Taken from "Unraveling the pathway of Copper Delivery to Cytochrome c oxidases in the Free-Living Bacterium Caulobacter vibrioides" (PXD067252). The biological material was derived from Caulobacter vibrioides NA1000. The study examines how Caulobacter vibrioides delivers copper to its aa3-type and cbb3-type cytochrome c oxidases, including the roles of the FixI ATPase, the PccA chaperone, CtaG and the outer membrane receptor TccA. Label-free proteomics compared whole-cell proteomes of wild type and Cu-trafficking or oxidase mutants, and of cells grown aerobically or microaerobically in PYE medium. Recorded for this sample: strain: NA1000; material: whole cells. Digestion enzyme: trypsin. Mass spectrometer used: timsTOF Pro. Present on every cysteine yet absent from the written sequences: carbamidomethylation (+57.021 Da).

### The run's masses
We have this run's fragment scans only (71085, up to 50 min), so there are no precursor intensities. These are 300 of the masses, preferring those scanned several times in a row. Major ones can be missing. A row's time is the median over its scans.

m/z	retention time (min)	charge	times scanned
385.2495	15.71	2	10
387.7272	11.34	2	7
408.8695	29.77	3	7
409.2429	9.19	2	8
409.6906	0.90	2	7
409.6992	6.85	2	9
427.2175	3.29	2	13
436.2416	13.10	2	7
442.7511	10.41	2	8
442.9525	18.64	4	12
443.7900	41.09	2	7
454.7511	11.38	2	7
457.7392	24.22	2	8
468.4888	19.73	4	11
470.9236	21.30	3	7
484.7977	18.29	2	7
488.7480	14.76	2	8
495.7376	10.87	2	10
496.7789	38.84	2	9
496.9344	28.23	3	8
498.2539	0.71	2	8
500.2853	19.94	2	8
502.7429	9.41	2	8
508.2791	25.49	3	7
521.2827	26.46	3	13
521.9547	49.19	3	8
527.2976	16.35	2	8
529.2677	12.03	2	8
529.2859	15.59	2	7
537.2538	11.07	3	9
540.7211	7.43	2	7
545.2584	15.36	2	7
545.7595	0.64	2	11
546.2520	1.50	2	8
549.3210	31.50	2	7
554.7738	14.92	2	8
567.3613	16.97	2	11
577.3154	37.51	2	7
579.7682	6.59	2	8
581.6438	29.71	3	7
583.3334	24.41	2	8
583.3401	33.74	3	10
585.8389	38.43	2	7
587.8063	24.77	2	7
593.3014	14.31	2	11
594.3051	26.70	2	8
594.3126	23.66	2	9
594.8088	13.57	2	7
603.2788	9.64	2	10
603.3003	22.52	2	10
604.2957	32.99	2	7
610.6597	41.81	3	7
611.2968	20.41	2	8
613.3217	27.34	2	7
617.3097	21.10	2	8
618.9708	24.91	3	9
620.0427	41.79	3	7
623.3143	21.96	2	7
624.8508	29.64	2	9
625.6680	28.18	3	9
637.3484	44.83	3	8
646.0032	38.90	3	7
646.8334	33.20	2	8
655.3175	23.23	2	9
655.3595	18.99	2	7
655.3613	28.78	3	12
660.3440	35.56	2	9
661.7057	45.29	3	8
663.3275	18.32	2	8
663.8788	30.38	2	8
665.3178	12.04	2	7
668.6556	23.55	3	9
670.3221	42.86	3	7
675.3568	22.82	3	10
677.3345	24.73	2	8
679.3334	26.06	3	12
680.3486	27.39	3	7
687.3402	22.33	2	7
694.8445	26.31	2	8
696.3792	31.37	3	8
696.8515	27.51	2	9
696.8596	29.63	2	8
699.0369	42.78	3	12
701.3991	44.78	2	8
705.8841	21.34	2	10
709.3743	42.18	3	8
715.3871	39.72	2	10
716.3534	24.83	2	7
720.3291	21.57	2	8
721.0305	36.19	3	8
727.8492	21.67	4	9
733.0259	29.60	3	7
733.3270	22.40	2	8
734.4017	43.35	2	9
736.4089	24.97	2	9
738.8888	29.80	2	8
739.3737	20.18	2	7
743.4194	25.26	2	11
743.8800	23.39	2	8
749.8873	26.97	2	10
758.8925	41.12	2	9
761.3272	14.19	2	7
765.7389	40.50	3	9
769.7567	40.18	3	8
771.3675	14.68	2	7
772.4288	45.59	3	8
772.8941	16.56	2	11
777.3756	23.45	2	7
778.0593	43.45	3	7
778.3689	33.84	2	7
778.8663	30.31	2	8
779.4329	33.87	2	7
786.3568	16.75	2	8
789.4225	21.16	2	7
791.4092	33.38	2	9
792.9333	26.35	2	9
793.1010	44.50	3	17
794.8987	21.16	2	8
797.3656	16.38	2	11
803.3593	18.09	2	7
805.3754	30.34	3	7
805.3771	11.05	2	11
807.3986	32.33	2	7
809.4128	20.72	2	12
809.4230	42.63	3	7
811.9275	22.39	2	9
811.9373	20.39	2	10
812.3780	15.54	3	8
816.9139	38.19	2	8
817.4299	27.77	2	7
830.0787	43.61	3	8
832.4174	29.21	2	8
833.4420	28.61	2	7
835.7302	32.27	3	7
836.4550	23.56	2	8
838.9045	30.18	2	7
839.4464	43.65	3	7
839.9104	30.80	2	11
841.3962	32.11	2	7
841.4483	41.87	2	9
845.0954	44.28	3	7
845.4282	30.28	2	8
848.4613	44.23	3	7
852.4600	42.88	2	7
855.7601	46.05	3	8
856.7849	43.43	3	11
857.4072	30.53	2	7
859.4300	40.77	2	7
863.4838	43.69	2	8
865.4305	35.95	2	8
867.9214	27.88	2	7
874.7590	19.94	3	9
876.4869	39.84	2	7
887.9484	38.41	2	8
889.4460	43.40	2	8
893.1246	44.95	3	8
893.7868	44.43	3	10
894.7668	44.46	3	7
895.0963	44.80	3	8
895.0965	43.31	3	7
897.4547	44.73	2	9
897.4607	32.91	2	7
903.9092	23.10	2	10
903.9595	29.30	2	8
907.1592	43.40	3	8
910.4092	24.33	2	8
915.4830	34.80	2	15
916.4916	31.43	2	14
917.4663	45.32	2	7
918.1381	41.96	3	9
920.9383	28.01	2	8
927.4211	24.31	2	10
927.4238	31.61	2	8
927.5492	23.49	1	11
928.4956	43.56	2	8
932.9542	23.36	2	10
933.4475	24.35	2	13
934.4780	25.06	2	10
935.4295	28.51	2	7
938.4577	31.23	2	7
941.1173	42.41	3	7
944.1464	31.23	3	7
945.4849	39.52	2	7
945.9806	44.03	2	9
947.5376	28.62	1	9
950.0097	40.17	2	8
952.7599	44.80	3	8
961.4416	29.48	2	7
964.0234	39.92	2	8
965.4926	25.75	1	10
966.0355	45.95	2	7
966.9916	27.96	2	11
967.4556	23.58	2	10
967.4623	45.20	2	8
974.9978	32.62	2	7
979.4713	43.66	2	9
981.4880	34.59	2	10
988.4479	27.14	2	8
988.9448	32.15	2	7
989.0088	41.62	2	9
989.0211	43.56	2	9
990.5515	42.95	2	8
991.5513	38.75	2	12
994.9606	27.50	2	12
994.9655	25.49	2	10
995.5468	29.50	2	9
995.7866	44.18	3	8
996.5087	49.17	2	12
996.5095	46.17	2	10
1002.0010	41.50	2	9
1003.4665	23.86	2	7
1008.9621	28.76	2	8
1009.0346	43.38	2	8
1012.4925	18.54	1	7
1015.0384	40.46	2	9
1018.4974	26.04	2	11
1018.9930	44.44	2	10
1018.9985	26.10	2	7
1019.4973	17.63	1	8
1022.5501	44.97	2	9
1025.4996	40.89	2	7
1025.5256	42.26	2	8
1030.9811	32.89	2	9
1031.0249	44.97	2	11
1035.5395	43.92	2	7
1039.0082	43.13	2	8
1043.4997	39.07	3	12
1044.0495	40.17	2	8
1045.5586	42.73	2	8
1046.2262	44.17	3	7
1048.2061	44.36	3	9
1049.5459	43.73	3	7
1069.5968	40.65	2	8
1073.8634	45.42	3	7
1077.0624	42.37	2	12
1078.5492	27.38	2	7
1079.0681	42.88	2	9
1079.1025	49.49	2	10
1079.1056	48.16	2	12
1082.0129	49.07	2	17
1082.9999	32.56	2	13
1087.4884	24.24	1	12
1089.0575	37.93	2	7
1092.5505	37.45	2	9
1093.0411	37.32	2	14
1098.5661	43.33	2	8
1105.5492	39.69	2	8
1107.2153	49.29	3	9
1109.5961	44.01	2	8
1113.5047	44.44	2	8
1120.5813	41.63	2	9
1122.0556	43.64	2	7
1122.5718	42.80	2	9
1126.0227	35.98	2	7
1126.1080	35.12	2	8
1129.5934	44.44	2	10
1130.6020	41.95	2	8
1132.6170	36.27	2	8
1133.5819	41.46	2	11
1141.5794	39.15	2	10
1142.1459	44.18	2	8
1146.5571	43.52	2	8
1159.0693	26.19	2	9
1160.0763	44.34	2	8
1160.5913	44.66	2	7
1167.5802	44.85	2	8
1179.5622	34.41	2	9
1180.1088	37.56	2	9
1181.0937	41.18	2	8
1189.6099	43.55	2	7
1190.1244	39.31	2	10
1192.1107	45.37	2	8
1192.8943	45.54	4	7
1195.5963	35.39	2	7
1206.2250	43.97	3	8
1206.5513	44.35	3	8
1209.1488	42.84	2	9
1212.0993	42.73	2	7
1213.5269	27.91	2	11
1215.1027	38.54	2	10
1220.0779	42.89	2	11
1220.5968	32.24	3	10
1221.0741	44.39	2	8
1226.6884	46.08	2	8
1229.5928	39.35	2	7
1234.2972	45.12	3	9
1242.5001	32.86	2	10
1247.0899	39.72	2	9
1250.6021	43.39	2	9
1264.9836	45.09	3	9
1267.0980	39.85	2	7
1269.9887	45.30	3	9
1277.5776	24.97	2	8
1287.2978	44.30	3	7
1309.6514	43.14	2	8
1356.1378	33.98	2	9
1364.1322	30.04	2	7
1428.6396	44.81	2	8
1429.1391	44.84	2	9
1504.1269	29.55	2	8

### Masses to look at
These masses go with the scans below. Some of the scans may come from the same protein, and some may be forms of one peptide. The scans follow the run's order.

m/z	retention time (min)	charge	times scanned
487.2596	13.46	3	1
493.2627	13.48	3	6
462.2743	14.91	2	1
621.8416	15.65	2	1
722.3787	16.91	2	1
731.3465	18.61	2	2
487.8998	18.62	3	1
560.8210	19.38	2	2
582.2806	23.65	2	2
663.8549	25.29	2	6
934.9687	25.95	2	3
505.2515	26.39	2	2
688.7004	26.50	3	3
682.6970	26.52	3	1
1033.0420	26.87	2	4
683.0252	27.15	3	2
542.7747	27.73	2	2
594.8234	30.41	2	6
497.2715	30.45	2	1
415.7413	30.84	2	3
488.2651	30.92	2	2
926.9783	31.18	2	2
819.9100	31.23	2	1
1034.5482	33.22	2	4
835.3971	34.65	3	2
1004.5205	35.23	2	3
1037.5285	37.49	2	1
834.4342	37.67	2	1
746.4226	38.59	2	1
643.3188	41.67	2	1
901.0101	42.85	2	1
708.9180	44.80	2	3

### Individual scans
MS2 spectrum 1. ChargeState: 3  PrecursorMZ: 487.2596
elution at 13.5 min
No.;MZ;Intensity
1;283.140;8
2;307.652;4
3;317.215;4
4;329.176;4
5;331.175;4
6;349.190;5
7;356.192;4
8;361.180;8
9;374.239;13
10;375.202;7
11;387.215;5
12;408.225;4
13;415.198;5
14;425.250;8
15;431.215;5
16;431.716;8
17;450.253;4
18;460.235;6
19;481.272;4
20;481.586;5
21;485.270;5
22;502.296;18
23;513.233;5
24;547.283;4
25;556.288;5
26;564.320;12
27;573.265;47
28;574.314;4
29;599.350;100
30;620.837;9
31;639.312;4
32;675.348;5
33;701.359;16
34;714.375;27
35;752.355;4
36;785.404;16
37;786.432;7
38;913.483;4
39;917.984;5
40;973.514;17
Annotation: 317.215 [y3 +GIK], 374.239 [y4 +G], 502.296 [y5 +Q], 599.350 [y6 +P], 714.375 [y7 +D], 785.404 [y8 +A], 913.483 [y9 +Q], 547.283 [y11++ +PT[Dehydrated]], 675.348 [b6], 431.215 [b8++ +AD], 485.270 [y5-NH3], 329.176 [b6-H2O++], 481.586 [prec-NH3+++], 283.140 [internal T[Dehydrated]QA], 356.192 [internal QGGI]
Sequence: HTKPT[Dehydrated]QADPQGGIK
Est. probability: 0.45
Not ruled out: HT[Dehydrated]KPTQADPQGGIK (0.40); something unlisted (0.15)
Too few site-determining ions to place the modification firmly.
Protein: Large ribosomal subunit protein uL24 (rplX, B8H4E5)

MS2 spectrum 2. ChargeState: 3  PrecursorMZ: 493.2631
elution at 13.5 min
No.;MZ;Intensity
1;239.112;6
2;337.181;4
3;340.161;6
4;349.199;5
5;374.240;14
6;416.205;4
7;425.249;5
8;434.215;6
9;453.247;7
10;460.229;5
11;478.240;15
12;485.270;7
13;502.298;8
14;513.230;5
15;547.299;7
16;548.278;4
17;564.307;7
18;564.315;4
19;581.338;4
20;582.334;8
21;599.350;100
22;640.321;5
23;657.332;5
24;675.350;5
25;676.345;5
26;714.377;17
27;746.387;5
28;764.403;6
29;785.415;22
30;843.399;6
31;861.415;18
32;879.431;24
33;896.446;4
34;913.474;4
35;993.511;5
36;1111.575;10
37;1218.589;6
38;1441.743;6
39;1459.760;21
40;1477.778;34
Annotation: 374.240 [y4], 502.298 [y5 +Q], 599.350 [y6 +P], 714.377 [y7 +D], 785.415 [y8 +A], 913.474 [y9 +Q], 1111.575 [y11 +PT], 239.112 [b2 +HT], 764.403 [b7], 879.431 [b8 +D], 1218.589 [b12], 485.270 [y5-NH3], 896.446 [y9-NH3], 349.199 [b3-H2O], 547.299 [b5-H2O], 548.278 [b5-NH3], 676.345 [b6-NH3], 746.387 [b7-H2O], 861.415 [b8-H2O], 657.332 [b13-H2O++], 1477.778 [prec], 340.161 [internal PQGG], 453.247 [internal PQGGI], 513.230 [internal PTQAD]
Sequence: HTKPTQADPQGGIK
Est. probability: 0.99
Protein: Large ribosomal subunit protein uL24 (rplX, B8H4E5)

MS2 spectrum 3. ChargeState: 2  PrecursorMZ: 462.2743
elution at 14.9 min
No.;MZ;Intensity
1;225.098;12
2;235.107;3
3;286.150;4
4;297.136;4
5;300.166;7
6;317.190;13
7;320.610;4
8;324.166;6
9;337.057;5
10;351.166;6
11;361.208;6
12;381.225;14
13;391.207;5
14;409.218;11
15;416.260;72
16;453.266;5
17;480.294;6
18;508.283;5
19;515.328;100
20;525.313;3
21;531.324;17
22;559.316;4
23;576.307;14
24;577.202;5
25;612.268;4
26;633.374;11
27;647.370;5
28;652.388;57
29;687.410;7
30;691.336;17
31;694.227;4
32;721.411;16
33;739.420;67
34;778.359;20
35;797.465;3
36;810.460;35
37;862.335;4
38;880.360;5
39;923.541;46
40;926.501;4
Annotation: 317.190 [y3 +AAR], 416.260 [y4 +V], 515.328 [y5 +V], 652.388 [y6 +H], 739.420 [y7 +S], 810.460 [y8 +A], 409.218 [b4], 508.283 [b5 +V], 300.166 [y3-NH3], 721.411 [y7-H2O], 361.208 [y7-H2O++], 391.207 [b4-H2O], 381.225 [a4], 480.294 [a5], 453.266 [prec-H2O++], 923.541 [prec], 225.098 [internal SH], 324.166 [internal SHV]
Sequence: LASHVVAAR
Est. probability: 0.99
Protein: YicC-family protein (CCNA_01752, A0A0H3C858)

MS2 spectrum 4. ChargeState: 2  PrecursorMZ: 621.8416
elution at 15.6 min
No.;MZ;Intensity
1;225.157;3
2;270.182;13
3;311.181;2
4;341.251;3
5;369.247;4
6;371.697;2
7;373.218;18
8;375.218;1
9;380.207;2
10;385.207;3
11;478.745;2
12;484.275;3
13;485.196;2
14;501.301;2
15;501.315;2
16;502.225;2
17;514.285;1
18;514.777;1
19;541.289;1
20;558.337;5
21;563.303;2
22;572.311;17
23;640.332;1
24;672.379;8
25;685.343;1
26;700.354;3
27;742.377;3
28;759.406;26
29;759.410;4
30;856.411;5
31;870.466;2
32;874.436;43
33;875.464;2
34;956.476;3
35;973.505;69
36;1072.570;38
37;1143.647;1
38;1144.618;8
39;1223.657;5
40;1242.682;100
Annotation: 373.218 [y3 +PTR], 501.315 [y4 +K], 558.337 [y5 +G], 672.379 [y6 +N], 759.410 [y7 +S], 380.207 [y7++], 874.436 [y8 +D], 973.505 [y9 +V], 1072.570 [y10 +V], 572.311 [y11++ +A], 270.182 [b3 +VAV], 369.247 [b4 +V], 484.275 [b5 +D], 685.343 [b7 +SN], 742.377 [b8 +G], 870.466 [b9 +K], 371.697 [y7-NH3++], 856.411 [y8-H2O], 956.476 [y9-NH3], 478.745 [y9-NH3++], 563.303 [y11-H2O++], 341.251 [a4], 1242.682 [prec], 385.207 [internal AVVD]
Sequence: VAVVDSNGKPTR
Est. probability: 0.99
Protein: Large ribosomal subunit protein uL24 (rplX, B8H4E5)

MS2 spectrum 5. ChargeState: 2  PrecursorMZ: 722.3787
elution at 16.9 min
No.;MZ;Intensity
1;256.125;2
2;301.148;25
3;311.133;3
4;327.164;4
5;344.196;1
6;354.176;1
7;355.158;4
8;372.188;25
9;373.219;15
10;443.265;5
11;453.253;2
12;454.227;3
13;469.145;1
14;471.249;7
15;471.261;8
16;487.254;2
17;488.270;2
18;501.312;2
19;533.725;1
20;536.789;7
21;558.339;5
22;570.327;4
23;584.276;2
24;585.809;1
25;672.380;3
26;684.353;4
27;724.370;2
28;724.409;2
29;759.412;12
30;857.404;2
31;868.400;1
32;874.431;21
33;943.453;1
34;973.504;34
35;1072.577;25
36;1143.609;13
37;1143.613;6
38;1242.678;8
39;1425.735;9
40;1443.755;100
Against scan 4, the neutral mass is about 201.07 Da heavier. Recurring here: scan 4's y3, y4, y5, y6, y7, y8, y9 and y10. Shifted by that mass: that scan's b3 to 471.261 (b5 here), b4 to 570.327 (b6 here), b8 to 943.453 (b10 here).
Annotation: 373.219 [y3 +PTR], 501.312 [y4 +K], 558.339 [y5 +G], 672.380 [y6 +N], 759.412 [y7 +S], 874.431 [y8 +D], 973.504 [y9 +V], 487.254 [y9++], 1072.577 [y10 +V], 536.789 [y10++], 1143.613 [y11 +A], 1242.678 [y12 +V], 301.148 [b3 +SNV], 372.188 [b4 +A], 471.261 [b5 +V], 570.327 [b6 +V], 943.453 [b10], 857.404 [y8-NH3], 354.176 [b4-H2O], 355.158 [b4-NH3], 453.253 [b5-H2O], 454.227 [b5-NH3], 868.400 [b9-H2O], 344.196 [a4], 443.265 [a5], 1443.755 [prec]
Sequence: SNVAVVDSNGKPTR
Est. probability: 0.99
Protein: Large ribosomal subunit protein uL24 (rplX, B8H4E5)

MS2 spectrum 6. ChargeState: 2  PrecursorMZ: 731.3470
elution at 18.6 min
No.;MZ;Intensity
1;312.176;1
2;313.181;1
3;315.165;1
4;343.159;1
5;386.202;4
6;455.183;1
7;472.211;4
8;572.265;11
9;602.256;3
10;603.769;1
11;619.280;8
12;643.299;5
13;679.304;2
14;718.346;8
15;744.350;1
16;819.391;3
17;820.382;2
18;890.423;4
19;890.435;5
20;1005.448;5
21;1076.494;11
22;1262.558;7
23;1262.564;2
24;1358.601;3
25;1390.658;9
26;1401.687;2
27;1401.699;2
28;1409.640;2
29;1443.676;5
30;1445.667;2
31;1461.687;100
Annotation: 312.176 [y2 +HR], 472.211 [y3 +C], 619.280 [y4 +F], 718.346 [y5 +V], 819.391 [y6 +T], 890.435 [y7 +A], 1005.448 [y8 +D], 1076.494 [y9 +A], 1262.558 [y11 +GE], 1390.658 [y12 +K], 386.202 [b4], 572.265 [b6 +AD], 643.299 [b7 +A], 744.350 [b8 +T], 455.183 [y3-NH3], 602.256 [y4-NH3], 1461.687 [prec], 315.165 [internal KGE]
Sequence: AKGEADATVFCHR
Est. probability: 0.99
Protein: N-acetylmuramate/N-acetylglucosamine kinase (amgK, Q9A2M2)

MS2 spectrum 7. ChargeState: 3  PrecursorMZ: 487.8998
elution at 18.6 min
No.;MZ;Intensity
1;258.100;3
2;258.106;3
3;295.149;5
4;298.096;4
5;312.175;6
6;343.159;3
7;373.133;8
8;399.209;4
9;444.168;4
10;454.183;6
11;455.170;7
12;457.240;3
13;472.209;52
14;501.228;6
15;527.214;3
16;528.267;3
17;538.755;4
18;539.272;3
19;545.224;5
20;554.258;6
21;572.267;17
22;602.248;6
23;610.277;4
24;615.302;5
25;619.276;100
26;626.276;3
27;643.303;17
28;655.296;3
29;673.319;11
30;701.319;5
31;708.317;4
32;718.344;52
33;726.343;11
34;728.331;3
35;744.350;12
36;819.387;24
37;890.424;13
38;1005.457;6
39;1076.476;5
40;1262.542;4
The same neutral mass as scan 6, in a different charge state and at about the same time. The peaks in common include that scan's y3, y4, y5, y6, y7, y8, y9 and y11.
Annotation: 312.175 [y2 +HR], 472.209 [y3 +C], 619.276 [y4 +F], 718.344 [y5 +V], 819.387 [y6 +T], 890.424 [y7 +A], 1005.457 [y8 +D], 1076.476 [y9 +A], 538.755 [y9++], 1262.542 [y11 +GE], 457.240 [b5], 572.267 [b6 +D], 643.303 [b7 +A], 744.350 [b8 +T], 295.149 [y2-NH3], 602.248 [y4-NH3], 701.319 [y5-NH3], 554.258 [b6-H2O], 626.276 [b7-NH3], 726.343 [b8-H2O], 258.106 [internal GEA], 298.096 [internal CH], 373.133 [internal GEAD]
Sequence: AKGEADATVFCHR
Est. probability: 0.99
Protein: N-acetylmuramate/N-acetylglucosamine kinase (amgK, Q9A2M2)

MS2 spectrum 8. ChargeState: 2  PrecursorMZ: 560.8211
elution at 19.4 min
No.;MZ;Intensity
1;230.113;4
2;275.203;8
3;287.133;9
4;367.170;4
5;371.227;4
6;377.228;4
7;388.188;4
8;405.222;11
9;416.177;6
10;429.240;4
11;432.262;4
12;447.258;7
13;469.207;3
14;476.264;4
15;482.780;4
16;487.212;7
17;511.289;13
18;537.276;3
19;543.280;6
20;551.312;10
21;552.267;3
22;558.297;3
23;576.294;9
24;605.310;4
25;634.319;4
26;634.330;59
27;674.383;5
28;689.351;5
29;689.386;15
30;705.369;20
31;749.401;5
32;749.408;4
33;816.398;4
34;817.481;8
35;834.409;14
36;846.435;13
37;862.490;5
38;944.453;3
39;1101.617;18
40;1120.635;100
Annotation: 447.258 [y4], 576.294 [y5 +E], 689.386 [y6 +I], 817.481 [y7 +K], 482.780 [y8++ +F], 511.289 [y9++ +G], 432.262 [b4], 674.383 [b6 +IE], 846.435 [b8 +GD], 429.240 [y4-H2O], 558.297 [y5-H2O], 1120.635 [prec], 371.227 [internal KIE]
Sequence: VGFKIEGDKK
Est. probability: 0.99
Protein: Large ribosomal subunit protein uL24 (rplX, B8H4E5)
Another precursor seems to contribute: TGQEAPGLHPGG, charge 2, m/z 560.77; its peaks: 230.113 [y3], 416.177 [b4], 537.276 [y6], 634.330 [y7], 705.369 [y8], 834.409 [y9]

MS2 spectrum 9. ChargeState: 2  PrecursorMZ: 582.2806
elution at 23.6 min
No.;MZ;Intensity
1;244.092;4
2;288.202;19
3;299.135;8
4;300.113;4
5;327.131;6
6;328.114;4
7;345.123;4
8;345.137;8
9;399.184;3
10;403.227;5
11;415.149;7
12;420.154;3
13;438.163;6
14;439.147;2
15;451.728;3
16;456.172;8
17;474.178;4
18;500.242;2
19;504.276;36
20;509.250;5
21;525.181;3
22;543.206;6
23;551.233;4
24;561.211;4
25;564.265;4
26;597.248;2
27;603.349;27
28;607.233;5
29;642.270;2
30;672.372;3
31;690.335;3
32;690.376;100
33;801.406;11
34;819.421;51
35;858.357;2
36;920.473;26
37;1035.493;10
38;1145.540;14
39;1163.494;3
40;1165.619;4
Annotation: 288.202 [y2 +LR], 403.227 [y3 +D], 504.276 [y4 +T], 603.349 [y5 +V], 690.376 [y6 +S], 819.421 [y7 +E], 920.473 [y8 +T], 1035.493 [y9 +D], 244.092 [b3 +GAD], 345.137 [b4 +T], 474.178 [b5 +E], 561.211 [b6 +S], 672.372 [y6-H2O], 801.406 [y7-H2O], 451.728 [y8-H2O++], 509.250 [y9-H2O++], 327.131 [b4-H2O], 456.172 [b5-H2O], 543.206 [b6-H2O], 642.270 [b7-H2O], 858.357 [b9-H2O]
Sequence: GADTESVTDLR
Est. probability: 0.99
Protein: Carboxypeptidase S1 (CCNA_03531, A0A0H3CDB9)

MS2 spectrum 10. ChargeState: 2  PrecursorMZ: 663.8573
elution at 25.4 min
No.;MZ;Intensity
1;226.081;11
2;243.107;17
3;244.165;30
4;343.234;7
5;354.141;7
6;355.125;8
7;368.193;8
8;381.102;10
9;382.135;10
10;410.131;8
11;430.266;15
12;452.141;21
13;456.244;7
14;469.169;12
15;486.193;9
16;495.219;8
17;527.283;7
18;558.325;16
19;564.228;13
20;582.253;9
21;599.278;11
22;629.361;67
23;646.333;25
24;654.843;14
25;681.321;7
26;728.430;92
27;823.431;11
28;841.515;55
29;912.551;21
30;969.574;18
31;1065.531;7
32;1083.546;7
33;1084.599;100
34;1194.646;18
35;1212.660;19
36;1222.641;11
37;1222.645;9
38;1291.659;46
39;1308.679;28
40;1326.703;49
Annotation: no ion series assigned
Sequence: not identified

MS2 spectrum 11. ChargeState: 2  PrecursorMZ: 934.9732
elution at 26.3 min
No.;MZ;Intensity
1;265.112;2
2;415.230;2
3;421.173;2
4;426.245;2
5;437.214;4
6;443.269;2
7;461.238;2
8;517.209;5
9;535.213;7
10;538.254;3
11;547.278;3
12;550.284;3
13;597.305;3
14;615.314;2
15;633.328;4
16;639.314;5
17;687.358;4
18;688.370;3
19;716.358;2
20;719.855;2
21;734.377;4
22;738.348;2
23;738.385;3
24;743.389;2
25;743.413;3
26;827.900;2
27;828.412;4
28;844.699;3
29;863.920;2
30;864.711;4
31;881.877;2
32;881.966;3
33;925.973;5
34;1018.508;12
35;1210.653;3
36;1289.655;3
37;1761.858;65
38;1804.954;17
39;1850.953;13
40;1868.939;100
Annotation: 547.278 [y4], 743.413 [y6 +PV], 1018.508 [y9 +GAM[Oxidation]], 1289.655 [y12 +ATV], 827.900 [y15++ +TYT], 550.284 [y10-H2O++], 461.238 [b4-H2O], 633.328 [b6-H2O], 734.377 [b7-H2O], 925.973 [prec-H2O++], 1868.939 [prec]
Sequence: TLTYTATVGAM[Oxidation]PVRDEK
Est. probability: 0.90
Protein: Carboxypeptidase S1 (CCNA_03531, A0A0H3CDB9)

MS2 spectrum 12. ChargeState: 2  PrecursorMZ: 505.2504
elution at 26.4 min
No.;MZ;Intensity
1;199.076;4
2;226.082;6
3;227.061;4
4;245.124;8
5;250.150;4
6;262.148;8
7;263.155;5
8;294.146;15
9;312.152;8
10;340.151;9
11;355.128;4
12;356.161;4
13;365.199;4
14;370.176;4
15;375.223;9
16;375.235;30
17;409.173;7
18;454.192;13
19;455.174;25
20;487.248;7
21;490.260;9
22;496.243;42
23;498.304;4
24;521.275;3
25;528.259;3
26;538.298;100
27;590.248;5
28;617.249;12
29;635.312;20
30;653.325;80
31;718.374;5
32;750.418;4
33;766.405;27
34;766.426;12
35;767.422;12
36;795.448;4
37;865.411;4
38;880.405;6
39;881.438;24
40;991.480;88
Annotation: 262.148 [y2 +SR], 375.235 [y3 +L], 538.298 [y4 +Y], 653.325 [y5 +D], 766.405 [y6 +I], 881.438 [y7 +D], 245.124 [y2-NH3], 521.275 [y4-NH3], 635.312 [y5-H2O], 226.082 [b2-H2O], 340.151 [b3-NH3], 454.192 [b4-H2O], 455.174 [b4-NH3], 617.249 [b5-H2O], 496.243 [prec-H2O++]
Sequence: QDIDYLSR
Est. probability: 0.99
Protein: Carboxypeptidase S1 (CCNA_03531, A0A0H3CDB9)

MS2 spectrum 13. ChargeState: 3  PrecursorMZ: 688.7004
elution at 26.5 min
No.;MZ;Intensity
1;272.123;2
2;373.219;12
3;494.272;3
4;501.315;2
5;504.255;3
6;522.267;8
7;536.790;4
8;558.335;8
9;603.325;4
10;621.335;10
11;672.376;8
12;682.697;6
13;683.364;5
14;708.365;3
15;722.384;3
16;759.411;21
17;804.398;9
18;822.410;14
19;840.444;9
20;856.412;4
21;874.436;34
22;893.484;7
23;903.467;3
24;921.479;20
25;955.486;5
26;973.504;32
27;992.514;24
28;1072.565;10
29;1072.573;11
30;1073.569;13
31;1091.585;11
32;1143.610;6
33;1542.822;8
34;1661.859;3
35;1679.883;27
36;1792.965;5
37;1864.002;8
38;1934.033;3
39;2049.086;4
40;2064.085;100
Relative to scan 5, the neutral mass is about 620.34 Da heavier. The peaks in common include scan 5's y5, y6, y7, y8, y9, y10, y10++ and y11. Moved by the same mass: that scan's b3 to 921.479 (b9 here), b4 to 992.514 (b10 here), b5 to 1091.585 (b11 here).
Annotation: 373.219 [y3 +PTR], 501.315 [y4 +K], 558.335 [y5 +G], 672.376 [y6 +N], 759.411 [y7 +S], 874.436 [y8 +D], 973.504 [y9 +V], 1072.573 [y10 +V], 536.790 [y10++], 1143.610 [y11 +A], 722.384 [y14++ +SNV], 1542.822 [y15 +V], 1679.883 [y16 +H], 840.444 [y16++], 1792.965 [y17 +L], 1864.002 [y18 +A], 272.123 [b3 +EAA], 522.267 [b5 +LH], 621.335 [b6 +V], 708.365 [b7 +S], 822.410 [b8 +N], 921.479 [b9 +V], 992.514 [b10 +A], 1091.585 [b11 +V], 955.486 [y9-H2O], 1661.859 [y16-H2O], 504.255 [b5-H2O], 603.325 [b6-H2O], 804.398 [b8-H2O], 903.467 [b9-H2O], 1073.569 [b11-H2O], 494.272 [a5], 893.484 [a9], 682.697 [prec-H2O+++], 2064.085 [prec]
Sequence: EAALHVSNVAVVDSNGKPTR
Est. probability: 0.99
Protein: Large ribosomal subunit protein uL24 (rplX, B8H4E5)

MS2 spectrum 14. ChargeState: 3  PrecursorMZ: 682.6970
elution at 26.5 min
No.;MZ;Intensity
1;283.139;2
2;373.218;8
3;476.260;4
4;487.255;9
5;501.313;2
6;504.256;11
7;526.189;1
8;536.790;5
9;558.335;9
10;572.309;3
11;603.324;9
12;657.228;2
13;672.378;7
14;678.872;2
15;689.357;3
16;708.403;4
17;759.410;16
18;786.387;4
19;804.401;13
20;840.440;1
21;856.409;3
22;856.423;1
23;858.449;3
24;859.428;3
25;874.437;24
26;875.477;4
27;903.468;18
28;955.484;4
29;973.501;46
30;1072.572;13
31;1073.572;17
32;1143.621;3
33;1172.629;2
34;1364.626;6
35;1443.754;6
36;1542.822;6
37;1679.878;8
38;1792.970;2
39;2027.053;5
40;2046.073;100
Against scan 13, this peptide measures about 18.01 Da lighter. Recurring here: scan 13's y8, y9, y10, y10++, y15, y16, y16++ and y17. Shifted by that mass: that scan's b5 to 504.256, b6 to 603.324, b8 to 804.401, b9 to 903.468, b11 to 1073.572.
Annotation: 373.218 [y3 +PTR], 501.313 [y4 +K], 558.335 [y5 +G], 672.378 [y6 +N], 759.410 [y7 +S], 874.437 [y8 +D], 973.501 [y9 +V], 487.255 [y9++], 1072.572 [y10 +V], 536.790 [y10++], 572.309 [y11++ +A], 1443.754 [y14 +SNV], 1542.822 [y15 +V], 1679.878 [y16 +H], 840.440 [y16++], 1792.970 [y17 +L], 504.256 [b5], 603.324 [b6 +V], 804.401 [b8 +SN], 903.468 [b9 +V], 1073.572 [b11 +AV], 856.423 [y8-H2O], 786.387 [b8-H2O], 476.260 [a5], 875.477 [a9], 2046.073 [prec]
Sequence: [Glu->pyro-Glu]-EAALHVSNVAVVDSNGKPTR
Est. probability: 0.70
Not ruled out: something unlisted (0.30)
Protein: Large ribosomal subunit protein uL24 (rplX, B8H4E5), if the peptide is right

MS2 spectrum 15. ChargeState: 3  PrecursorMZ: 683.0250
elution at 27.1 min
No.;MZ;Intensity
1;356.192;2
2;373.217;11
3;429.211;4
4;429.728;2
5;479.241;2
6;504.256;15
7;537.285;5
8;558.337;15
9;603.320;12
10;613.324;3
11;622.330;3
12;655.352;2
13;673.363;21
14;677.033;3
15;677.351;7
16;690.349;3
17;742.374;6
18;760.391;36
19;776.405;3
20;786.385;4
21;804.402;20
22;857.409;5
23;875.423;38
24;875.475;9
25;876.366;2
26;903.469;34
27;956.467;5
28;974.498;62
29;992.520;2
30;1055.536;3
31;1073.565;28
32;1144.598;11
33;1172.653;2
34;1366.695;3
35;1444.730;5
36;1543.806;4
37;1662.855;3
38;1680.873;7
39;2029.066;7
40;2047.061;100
Annotation: 373.217 [y3 +PTR], 558.337 [y5 +GK], 655.352 [y6 +N[Ammonia-loss]], 742.374 [y7 +S], 857.409 [y8 +D], 429.211 [y8++], 956.467 [y9 +V], 1055.536 [y10 +V], 613.324 [y12++ +VA], 1662.855 [y16], 992.520 [b10], 356.192 [y3-NH3], 504.256 [b5-H2O], 603.320 [b6-H2O], 690.349 [b7-H2O], 804.402 [b8-H2O], 903.469 [b9-H2O], 974.498 [b10-H2O], 1073.565 [b11-H2O], 537.285 [b11-H2O++], 1172.653 [b12-H2O], 677.033 [prec-H2O+++], 677.351 [prec-NH3+++], 2047.061 [prec]
Sequence: EAALHVSNVAVVDSN[Ammonia-loss]GKPTR
Est. probability: 0.40
Not ruled out: something unlisted (0.60)
Protein: Large ribosomal subunit protein uL24 (rplX, B8H4E5), if the peptide is right

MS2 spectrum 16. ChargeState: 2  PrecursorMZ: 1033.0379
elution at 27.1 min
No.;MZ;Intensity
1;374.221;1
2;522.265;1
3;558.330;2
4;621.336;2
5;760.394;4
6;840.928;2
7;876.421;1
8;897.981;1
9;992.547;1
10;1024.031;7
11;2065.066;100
Compared with scan 13, the neutral mass is about 0.98 Da heavier. The peaks in common include scan 13's b5, b6 and y5. Shifted by that mass, divided by the ion's charge: that scan's y7 to 760.394, y16++ to 840.928.
Annotation: 558.330 [y5], 760.394 [y7 +SN[Deamidated]], 840.928 [y16++], 522.265 [b5], 621.336 [b6 +V], 1024.031 [prec-H2O++], 2065.066 [prec]
Sequence: EAALHVSNVAVVDSN[Deamidated]GKPTR
Est. probability: 0.85
Not ruled out: something unlisted (0.15)
Protein: Large ribosomal subunit protein uL24 (rplX, B8H4E5)

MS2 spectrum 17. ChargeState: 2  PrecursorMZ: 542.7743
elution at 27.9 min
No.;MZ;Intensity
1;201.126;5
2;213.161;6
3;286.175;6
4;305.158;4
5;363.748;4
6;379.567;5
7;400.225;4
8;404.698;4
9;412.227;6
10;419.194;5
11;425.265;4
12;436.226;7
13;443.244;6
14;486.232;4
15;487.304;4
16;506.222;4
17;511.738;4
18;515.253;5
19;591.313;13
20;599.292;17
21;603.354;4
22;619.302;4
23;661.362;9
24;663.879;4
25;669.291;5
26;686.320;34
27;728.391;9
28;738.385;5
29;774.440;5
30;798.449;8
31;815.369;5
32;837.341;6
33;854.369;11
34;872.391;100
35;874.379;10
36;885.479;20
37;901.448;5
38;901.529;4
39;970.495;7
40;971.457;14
Annotation: 436.226 [y4], 599.292 [y5 +Y], 686.320 [y6 +S], 815.369 [y7 +E], 872.391 [y8 +G], 971.457 [y9 +V], 486.232 [y9++], 213.161 [b2 +LV], 305.158 [y2-NH3], 669.291 [y6-NH3], 854.369 [y8-H2O]
Sequence: LVGESYGGFR
Est. probability: 0.99
Protein: Carboxypeptidase S1 (CCNA_03531, A0A0H3CDB9)

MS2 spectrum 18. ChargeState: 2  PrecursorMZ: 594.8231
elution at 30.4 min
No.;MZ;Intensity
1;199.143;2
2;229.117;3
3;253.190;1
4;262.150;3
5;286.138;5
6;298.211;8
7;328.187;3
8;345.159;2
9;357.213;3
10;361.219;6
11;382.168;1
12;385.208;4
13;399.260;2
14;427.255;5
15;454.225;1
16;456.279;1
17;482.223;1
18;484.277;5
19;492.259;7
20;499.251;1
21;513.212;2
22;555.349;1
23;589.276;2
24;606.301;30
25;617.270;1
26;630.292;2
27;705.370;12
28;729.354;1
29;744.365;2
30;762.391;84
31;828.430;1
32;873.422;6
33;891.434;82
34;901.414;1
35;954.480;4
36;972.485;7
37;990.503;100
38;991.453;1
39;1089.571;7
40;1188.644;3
Annotation: 262.150 [y2 +SR], 361.219 [y3 +V], 492.259 [y4 +M], 606.301 [y5 +N], 705.370 [y6 +V], 762.391 [y7 +G], 891.434 [y8 +E], 990.503 [y9 +V], 1089.571 [y10 +V], 199.143 [b2 +VV], 298.211 [b3 +V], 427.255 [b4 +E], 484.277 [b5 +G], 828.430 [b8 +VNM], 589.276 [y5-NH3], 873.422 [y8-H2O], 972.485 [y9-H2O], 399.260 [a4], 456.279 [a5], 1188.644 [prec], 229.117 [internal VE], 286.138 [internal VEG], 328.187 [internal VVE], 345.159 [internal VNM], 385.208 [internal VVEG]
Sequence: VVVEGVNMVSR
Est. probability: 0.99
Protein: Large ribosomal subunit protein uL24 (rplX, B8H4E5)

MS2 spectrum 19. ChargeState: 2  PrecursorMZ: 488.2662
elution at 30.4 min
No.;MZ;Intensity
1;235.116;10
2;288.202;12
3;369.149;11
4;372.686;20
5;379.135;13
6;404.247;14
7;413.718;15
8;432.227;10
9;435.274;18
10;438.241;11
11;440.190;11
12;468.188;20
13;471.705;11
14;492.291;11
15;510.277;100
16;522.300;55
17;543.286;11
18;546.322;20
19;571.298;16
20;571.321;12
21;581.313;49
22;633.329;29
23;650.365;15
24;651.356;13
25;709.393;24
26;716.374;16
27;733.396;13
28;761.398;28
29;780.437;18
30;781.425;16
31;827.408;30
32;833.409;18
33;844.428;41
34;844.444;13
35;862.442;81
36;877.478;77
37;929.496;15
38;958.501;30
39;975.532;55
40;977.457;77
Annotation: 288.202 [y2 +LR], 435.274 [y3 +F], 522.300 [y4 +S], 650.365 [y5 +Q], 733.396 [y6 +T[Dehydrated]], 862.442 [y7 +E], 633.329 [y5-NH3], 716.374 [y6-NH3], 844.428 [y7-H2O]
Sequence: LET[Dehydrated]QSFLR
Est. probability: 0.90
Protein: Carboxypeptidase S1 (CCNA_03531, A0A0H3CDB9)

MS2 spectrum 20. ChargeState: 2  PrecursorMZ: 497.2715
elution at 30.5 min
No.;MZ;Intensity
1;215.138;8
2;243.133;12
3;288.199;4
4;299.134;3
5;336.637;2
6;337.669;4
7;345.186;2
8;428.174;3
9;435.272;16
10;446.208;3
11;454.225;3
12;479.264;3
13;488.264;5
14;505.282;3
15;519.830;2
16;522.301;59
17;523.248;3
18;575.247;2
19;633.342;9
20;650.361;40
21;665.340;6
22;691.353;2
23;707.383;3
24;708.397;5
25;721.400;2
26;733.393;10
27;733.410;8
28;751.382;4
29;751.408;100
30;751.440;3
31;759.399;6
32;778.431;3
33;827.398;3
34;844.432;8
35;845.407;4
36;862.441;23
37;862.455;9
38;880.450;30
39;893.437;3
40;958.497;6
Relative to scan 19, this peptide measures about 18.01 Da heavier. Shared peaks include scan 19's y2, y3, y4 and y5. Shifted by that mass: that scan's y6 to 751.408, y7 to 880.450.
Annotation: 288.199 [y2 +LR], 435.272 [y3 +F], 522.301 [y4 +S], 650.361 [y5 +Q], 751.408 [y6 +T], 880.450 [y7 +E], 243.133 [b2 +LE], 733.393 [y6-H2O], 862.441 [y7-H2O], 454.225 [b4-H2O], 215.138 [a2], 488.264 [prec-H2O++]
Sequence: LETQSFLR
Est. probability: 0.99
Protein: Carboxypeptidase S1 (CCNA_03531, A0A0H3CDB9)

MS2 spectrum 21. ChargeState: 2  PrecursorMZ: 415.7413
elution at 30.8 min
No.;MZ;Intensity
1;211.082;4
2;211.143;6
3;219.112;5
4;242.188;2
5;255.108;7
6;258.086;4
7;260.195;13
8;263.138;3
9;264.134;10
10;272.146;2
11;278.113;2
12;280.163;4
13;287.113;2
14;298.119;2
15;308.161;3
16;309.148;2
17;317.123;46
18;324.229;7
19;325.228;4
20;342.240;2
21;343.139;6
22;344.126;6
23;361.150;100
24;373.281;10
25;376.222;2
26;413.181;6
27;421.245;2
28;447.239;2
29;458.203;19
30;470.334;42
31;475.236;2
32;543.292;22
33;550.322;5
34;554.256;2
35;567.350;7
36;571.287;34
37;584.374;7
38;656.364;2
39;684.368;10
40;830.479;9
Annotation: no ion series assigned
Sequence: not identified

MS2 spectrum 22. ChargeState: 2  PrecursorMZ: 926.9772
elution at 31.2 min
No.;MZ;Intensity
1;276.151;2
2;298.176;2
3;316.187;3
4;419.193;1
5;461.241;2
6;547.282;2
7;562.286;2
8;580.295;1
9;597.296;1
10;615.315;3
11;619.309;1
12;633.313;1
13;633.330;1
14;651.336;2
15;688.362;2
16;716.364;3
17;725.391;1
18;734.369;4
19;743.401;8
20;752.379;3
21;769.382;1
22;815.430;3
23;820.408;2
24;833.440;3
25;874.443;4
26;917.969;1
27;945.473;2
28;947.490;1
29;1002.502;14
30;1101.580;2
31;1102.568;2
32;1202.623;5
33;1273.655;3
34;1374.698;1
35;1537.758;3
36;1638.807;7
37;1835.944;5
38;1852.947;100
Against scan 11, this peptide measures about 15.99 Da lighter. Shared peaks include scan 11's y4 and y6. Shifted by that mass: that scan's y9 to 1002.502, y12 to 1273.655.
Annotation: 276.151 [y2 +EK], 547.282 [y4 +RD], 743.401 [y6 +PV], 874.443 [y7 +M], 945.473 [y8 +A], 1002.502 [y9 +G], 1101.580 [y10 +V], 1202.623 [y11 +T], 1273.655 [y12 +A], 1374.698 [y13 +T], 1537.758 [y14 +Y], 769.382 [y14++], 1638.807 [y15 +T], 316.187 [b3 +TLT], 580.295 [b5 +YT], 651.336 [b6 +A], 752.379 [b7 +T], 725.391 [y6-H2O], 298.176 [b3-H2O], 461.241 [b4-H2O], 562.286 [b5-H2O], 633.330 [b6-H2O], 734.369 [b7-H2O], 833.440 [b8-H2O], 917.969 [prec-H2O++], 1852.947 [prec], 597.296 [internal PVRDE]
Sequence: TLTYTATVGAMPVRDEK
Est. probability: 0.99
Protein: Carboxypeptidase S1 (CCNA_03531, A0A0H3CDB9)

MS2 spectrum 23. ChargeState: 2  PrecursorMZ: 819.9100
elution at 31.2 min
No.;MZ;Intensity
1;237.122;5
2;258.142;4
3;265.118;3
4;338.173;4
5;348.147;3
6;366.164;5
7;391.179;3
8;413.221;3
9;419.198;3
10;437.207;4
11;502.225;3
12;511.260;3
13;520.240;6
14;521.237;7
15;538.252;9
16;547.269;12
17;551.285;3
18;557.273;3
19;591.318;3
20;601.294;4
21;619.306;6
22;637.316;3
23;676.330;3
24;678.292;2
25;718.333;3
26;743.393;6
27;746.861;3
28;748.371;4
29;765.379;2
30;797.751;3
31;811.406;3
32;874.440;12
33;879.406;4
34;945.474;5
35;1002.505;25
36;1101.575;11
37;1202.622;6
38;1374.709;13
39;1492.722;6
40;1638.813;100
Compared with scan 22, the neutral mass is about 214.13 Da lighter. Recurring here: scan 22's y6, y7, y8, y9, y10, y11 and y13. Shifted by that mass: that scan's b5 to 366.164 (b3 here), b6 to 437.207 (b4 here), b7 to 538.252 (b5 here).
Annotation: 391.179 [y3 +DEK], 743.393 [y6 +PVR], 874.440 [y7 +M], 945.474 [y8 +A], 1002.505 [y9 +G], 1101.575 [y10 +V], 551.285 [y10++], 1202.622 [y11 +T], 1374.709 [y13 +TA], 265.118 [b2 +TY], 366.164 [b3 +T], 437.207 [b4 +A], 538.252 [b5 +T], 637.316 [b6 +V], 765.379 [b8 +GA], 1492.722 [b14], 746.861 [b14++], 258.142 [y2-H2O], 419.198 [b4-H2O], 520.240 [b5-H2O], 619.306 [b6-H2O], 676.330 [b7-H2O], 237.122 [a2], 338.173 [a3], 811.406 [prec-NH3++], 1638.813 [prec]
Sequence: TYTATVGAMPVRDEK
Est. probability: 0.99
Protein: Carboxypeptidase S1 (CCNA_03531, A0A0H3CDB9)

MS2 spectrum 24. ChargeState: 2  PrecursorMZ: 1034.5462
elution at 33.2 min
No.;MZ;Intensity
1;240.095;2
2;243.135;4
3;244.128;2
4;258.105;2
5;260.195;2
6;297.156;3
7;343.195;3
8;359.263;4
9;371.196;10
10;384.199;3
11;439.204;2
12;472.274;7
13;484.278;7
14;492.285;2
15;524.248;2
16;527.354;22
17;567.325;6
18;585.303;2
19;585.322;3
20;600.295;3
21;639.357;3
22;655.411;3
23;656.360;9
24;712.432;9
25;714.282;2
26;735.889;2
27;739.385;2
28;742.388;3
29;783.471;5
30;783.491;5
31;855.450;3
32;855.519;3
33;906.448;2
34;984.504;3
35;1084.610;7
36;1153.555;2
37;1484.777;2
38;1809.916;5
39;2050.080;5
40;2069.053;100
Annotation: 260.195 [y2 +IK], 359.263 [y3 +V], 527.354 [y5 +PA], 655.411 [y6 +Q], 712.432 [y7 +G], 783.471 [y8 +A], 492.285 [y10++ +EA], 1084.610 [y11 +T], 742.388 [y15++], 243.135 [b2 +IE], 371.196 [b3 +Q], 484.278 [b4 +L], 585.322 [b5 +T], 656.360 [b6 +A], 855.450 [b8 +QA], 984.504 [b9 +E], 567.325 [b5-H2O], 343.195 [a3], 297.156 [internal QPA]
Sequence: IEQLTAQAETEAAGQPAVIK
Est. probability: 0.99
Protein: YicC-family protein (CCNA_01752, A0A0H3C858)

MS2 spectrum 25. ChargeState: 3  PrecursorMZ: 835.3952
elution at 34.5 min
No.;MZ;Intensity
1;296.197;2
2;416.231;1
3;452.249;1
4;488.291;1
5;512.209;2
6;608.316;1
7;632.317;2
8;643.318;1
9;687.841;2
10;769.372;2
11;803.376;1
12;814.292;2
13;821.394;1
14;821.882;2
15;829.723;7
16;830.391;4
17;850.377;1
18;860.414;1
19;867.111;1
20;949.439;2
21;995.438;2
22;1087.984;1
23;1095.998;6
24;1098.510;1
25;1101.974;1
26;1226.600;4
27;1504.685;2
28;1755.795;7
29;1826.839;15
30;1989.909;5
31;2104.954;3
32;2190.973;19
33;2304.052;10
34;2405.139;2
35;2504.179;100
Annotation: 608.316 [y6], 1226.600 [y11], 1504.685 [y13 +MF], 821.394 [y14++ +H], 1755.795 [y16 +GG], 1826.839 [y17 +A], 1989.909 [y18 +Y], 995.438 [y18++], 2190.973 [y20 +SN], 1095.998 [y20++], 2304.052 [y21 +L], 2405.139 [y22 +T], 803.376 [y8-NH3], 296.197 [b3-H2O], 829.723 [prec-NH3+++], 2504.179 [prec]
Sequence: VTLSNYAGGHMFYSRPDSGAAFR
Est. probability: 0.90
Protein: Carboxypeptidase S1 (CCNA_03531, A0A0H3CDB9)

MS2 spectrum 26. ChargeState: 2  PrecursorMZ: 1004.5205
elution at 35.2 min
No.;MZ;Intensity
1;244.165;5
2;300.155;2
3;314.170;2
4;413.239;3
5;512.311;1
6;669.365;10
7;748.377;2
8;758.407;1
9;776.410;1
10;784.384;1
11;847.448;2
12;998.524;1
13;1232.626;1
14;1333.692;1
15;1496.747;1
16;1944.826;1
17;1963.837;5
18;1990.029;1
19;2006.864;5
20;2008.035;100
Annotation: 244.165 [y2 +PK], 669.365 [y6], 784.384 [y7 +D], 998.524 [y9 +TL], 1232.626 [y11 +AY], 1333.692 [y12 +T], 1496.747 [y13 +Y], 314.170 [b3 +IAE], 413.239 [b4 +V], 512.311 [b5 +V], 776.410 [b7 +YT], 847.448 [b8 +A], 758.407 [b7-H2O], 2008.035 [prec], 300.155 [internal AEV]
Sequence: IAEVVYTAYTLDGPRDPK
Est. probability: 0.99
Protein: Carboxypeptidase S1 (CCNA_03531, A0A0H3CDB9)

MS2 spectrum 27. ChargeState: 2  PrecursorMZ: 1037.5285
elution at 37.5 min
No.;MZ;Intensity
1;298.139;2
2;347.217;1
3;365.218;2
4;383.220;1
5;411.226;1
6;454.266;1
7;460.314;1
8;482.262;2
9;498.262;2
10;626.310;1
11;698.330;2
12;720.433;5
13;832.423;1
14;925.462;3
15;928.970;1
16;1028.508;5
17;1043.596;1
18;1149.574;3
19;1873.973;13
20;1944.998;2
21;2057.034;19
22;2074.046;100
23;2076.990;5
Annotation: 460.314 [y4], 720.433 [y6 +PY], 1149.574 [y9 +EYH], 832.423 [y14++], 1873.973 [y16 +PI], 1944.998 [y17 +A], 298.139 [b3 +EAP], 411.226 [b4 +I], 482.262 [b5 +A], 698.330 [b7 +TD], 925.462 [b9 +QV], 928.970 [y16-NH3++], 454.266 [a5], 1028.508 [prec-H2O++], 2074.046 [prec]
Sequence: EAPIATDQVEYHPYLSLK
Est. probability: 0.99
Protein: 2,5-diketo-D-gluconic acid reductase (CCNA_03541, A0A0H3CDD0)

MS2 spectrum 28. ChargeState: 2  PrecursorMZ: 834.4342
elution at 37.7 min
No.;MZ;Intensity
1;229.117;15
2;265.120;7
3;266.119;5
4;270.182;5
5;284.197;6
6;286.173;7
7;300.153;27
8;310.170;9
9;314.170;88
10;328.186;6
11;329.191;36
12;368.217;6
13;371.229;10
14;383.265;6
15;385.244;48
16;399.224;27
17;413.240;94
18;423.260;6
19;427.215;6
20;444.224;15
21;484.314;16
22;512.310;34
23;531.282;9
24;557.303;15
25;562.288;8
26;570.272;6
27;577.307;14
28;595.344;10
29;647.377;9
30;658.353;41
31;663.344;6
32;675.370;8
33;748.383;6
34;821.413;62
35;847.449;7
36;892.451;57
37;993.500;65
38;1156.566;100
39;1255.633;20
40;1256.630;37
Against scan 26, the neutral mass is about 340.17 Da lighter. Shared peaks include that scan's b3, b4, b5 and b8. Moved by the same mass: that scan's y6 to 329.191 (y3 here), y9 to 658.353 (y6 here), y11 to 892.451 (y8 here), y12 to 993.500 (y9 here), y13 to 1156.566 (y10 here).
Annotation: 329.191 [y3 +GPR], 444.224 [y4 +D], 557.303 [y5 +L], 658.353 [y6 +T], 821.413 [y7 +Y], 892.451 [y8 +A], 993.500 [y9 +T], 1156.566 [y10 +Y], 1255.633 [y11 +V], 314.170 [b3 +IAE], 413.240 [b4 +V], 512.310 [b5 +V], 675.370 [b6 +Y], 847.449 [b8 +TA], 570.272 [y10-NH3++], 286.173 [a3], 385.244 [a4], 484.314 [a5], 647.377 [a6], 229.117 [internal EV], 265.120 [internal YT], 300.153 [internal AEV], 328.186 [internal EVV], 399.224 [internal AEVV]
Sequence: IAEVVYTAYTLDGPR
Est. probability: 0.99
Protein: Carboxypeptidase S1 (CCNA_03531, A0A0H3CDB9)

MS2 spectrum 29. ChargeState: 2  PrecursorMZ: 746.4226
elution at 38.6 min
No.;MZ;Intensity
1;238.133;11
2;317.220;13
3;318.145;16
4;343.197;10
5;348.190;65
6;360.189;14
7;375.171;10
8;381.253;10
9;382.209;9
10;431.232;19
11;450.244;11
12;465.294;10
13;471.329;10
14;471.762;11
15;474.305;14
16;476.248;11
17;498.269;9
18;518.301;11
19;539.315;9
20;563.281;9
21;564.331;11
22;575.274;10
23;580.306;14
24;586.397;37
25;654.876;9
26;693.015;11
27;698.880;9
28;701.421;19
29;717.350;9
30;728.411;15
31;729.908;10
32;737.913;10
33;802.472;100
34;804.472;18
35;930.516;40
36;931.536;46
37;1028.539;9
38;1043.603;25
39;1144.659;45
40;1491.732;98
Annotation: 317.220 [y3 +AVK], 586.397 [y6 +LGV], 701.421 [y7 +D], 802.472 [y8 +T], 930.516 [y9 +Q], 1043.603 [y10 +L], 1144.659 [y11 +T], 348.190 [b3 +LAY], 431.232 [b4-H2O], 737.913 [prec-NH3++], 343.197 [internal TLQ]
Sequence: LAYTLQTDLGVAVK
Est. probability: 0.99
Protein: Carboxypeptidase S1 (CCNA_03531, A0A0H3CDB9)

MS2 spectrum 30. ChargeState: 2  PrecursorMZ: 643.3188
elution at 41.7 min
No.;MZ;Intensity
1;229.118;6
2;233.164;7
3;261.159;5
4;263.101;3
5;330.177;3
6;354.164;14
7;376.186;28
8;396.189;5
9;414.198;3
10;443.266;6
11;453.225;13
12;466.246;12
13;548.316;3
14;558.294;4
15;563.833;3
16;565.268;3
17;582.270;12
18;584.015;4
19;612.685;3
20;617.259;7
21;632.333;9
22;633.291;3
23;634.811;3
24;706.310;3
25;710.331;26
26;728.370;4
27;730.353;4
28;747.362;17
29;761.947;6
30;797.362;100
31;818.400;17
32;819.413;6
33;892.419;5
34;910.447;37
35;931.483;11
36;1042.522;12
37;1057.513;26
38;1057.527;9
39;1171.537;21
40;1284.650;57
Annotation: 453.225 [y3 +FMR], 582.270 [y4 +E], 710.331 [y5 +Q], 797.362 [y6 +S], 910.447 [y7 +L], 1057.513 [y8 +F], 229.118 [b2 +LD], 376.186 [b3 +F], 892.419 [y7-H2O], 558.294 [b5-H2O], 634.811 [prec-NH3++], 233.164 [internal FL-CO], 261.159 [internal FL], 263.101 [internal DF]
Sequence: LDFLSQEFMR
Est. probability: 0.99
Protein: YicC-family protein (CCNA_01752, A0A0H3C858)

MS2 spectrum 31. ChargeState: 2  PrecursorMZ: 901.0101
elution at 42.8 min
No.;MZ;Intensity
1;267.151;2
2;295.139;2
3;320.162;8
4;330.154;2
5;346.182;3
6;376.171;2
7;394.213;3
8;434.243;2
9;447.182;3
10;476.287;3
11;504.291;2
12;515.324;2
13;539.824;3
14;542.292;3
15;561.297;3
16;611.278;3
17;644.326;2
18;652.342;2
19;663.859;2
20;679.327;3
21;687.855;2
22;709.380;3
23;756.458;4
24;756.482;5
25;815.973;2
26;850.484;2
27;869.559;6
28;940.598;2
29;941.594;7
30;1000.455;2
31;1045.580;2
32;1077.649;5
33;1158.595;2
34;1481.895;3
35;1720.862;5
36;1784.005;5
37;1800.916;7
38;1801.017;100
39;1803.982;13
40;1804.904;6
Annotation: 515.324 [y4], 756.482 [y7 +GAL], 869.559 [y8 +L], 940.598 [y9 +A], 1077.649 [y10 +H], 850.484 [y16++], 320.162 [b3 +TAF], 504.291 [b5 +LA], 561.297 [b6 +G], 476.287 [a5], 1801.017 [prec]
Sequence: TAFLAGYHALGALNIIR
Est. probability: 0.90
Protein: N-acetylmuramate/N-acetylglucosamine kinase (amgK, Q9A2M2)

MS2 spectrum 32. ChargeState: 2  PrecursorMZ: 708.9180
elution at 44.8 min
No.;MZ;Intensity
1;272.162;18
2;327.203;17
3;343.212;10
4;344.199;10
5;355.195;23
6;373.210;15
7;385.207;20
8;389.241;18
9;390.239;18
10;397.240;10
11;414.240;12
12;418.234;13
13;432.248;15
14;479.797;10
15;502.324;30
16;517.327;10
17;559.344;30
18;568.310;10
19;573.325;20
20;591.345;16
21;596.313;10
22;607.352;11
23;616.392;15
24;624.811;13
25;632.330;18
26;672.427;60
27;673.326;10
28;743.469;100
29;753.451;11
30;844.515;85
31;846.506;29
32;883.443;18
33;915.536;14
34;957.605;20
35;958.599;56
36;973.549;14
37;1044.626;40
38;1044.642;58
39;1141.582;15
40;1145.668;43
Annotation: 389.241 [y3 +ELK], 502.324 [y4 +L], 559.344 [y5 +G], 672.427 [y6 +I], 743.469 [y7 +A], 844.515 [y8 +T], 957.605 [y9 +L], 1044.626 [y10 +S], 1145.668 [y11 +T], 272.162 [b3 +SAL], 373.210 [b4 +T], 573.325 [b6 +SL], 414.240 [y8-NH3++], 355.195 [b4-H2O]
Sequence: SALTSLTAIGLELK
Est. probability: 0.99
Protein: YicC-family protein (CCNA_01752, A0A0H3C858)

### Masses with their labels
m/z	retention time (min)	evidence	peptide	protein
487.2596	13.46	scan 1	HTKPT[Dehydrated]QADPQGGIK (site uncertain)	rplX
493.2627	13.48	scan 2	HTKPTQADPQGGIK	rplX
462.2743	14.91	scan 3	LASHVVAAR	YicC-family protein (A0A0H3C858)
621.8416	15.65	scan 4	VAVVDSNGKPTR	rplX
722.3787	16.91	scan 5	SNVAVVDSNGKPTR	rplX
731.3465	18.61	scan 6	AKGEADATVFCHR	amgK
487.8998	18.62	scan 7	AKGEADATVFCHR	amgK
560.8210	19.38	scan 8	VGFKIEGDKK	rplX
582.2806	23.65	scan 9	GADTESVTDLR	Carboxypeptidase S1 (A0A0H3CDB9)
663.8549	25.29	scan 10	unknown	-
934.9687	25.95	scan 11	TLTYTATVGAM[Oxidation]PVRDEK	Carboxypeptidase S1 (A0A0H3CDB9)
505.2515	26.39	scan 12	QDIDYLSR	Carboxypeptidase S1 (A0A0H3CDB9)
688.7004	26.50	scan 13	EAALHVSNVAVVDSNGKPTR	rplX
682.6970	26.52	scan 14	[Glu->pyro-Glu]-EAALHVSNVAVVDSNGKPTR (uncertain)	rplX, if the peptide is right
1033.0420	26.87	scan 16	EAALHVSNVAVVDSN[Deamidated]GKPTR	rplX
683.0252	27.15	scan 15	EAALHVSNVAVVDSN[Ammonia-loss]GKPTR (only a guess)	rplX, if the peptide is right
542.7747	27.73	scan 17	LVGESYGGFR	Carboxypeptidase S1 (A0A0H3CDB9)
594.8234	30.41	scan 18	VVVEGVNMVSR	rplX
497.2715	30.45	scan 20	LETQSFLR	Carboxypeptidase S1 (A0A0H3CDB9)
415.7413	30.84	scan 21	unknown	-
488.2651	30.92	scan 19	LET[Dehydrated]QSFLR	Carboxypeptidase S1 (A0A0H3CDB9)
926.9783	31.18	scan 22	TLTYTATVGAMPVRDEK	Carboxypeptidase S1 (A0A0H3CDB9)
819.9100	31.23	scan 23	TYTATVGAMPVRDEK	Carboxypeptidase S1 (A0A0H3CDB9)
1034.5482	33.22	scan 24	IEQLTAQAETEAAGQPAVIK	YicC-family protein (A0A0H3C858)
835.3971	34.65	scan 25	VTLSNYAGGHMFYSRPDSGAAFR	Carboxypeptidase S1 (A0A0H3CDB9)
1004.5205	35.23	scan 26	IAEVVYTAYTLDGPRDPK	Carboxypeptidase S1 (A0A0H3CDB9)
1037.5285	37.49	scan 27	EAPIATDQVEYHPYLSLK	2,5-diketo-D-gluconic acid reductase (A0A0H3CDD0)
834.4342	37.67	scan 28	IAEVVYTAYTLDGPR	Carboxypeptidase S1 (A0A0H3CDB9)
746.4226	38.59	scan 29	LAYTLQTDLGVAVK	Carboxypeptidase S1 (A0A0H3CDB9)
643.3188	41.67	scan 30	LDFLSQEFMR	YicC-family protein (A0A0H3C858)
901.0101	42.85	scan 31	TAFLAGYHALGALNIIR	amgK
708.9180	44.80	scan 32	SALTSLTAIGLELK	YicC-family protein (A0A0H3C858)

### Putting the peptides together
- Scans 1, 2, 4, 5, 8, 13, 16 and 18: 6 peptides of Large ribosomal subunit protein uL24 (rplX, B8H4E5). These scans cover residues 35-59 and 62-91 of its 104 residues. Scans 14 and 15 may belong here too.
- Scans 3, 24, 30 and 32: 4 peptides of YicC-family protein (CCNA_01752, A0A0H3C858). These scans cover residues 168-187, 227-235, 248-257 and 266-279 of its 293 residues.
- Scans 6, 7 and 31: 2 peptides of N-acetylmuramate/N-acetylglucosamine kinase (amgK, Q9A2M2). These scans cover residues 212-224 and 293-309 of its 363 residues.
- Scans 9, 11, 12, 17, 19, 20, 22, 23, 25, 26, 28 and 29: 10 peptides of Carboxypeptidase S1 (CCNA_03531, A0A0H3CDB9). These scans cover residues 66-82, 86-103, 187-194, 212-221, 225-238, 334-341, 420-430 and 472-494 of its 504 residues.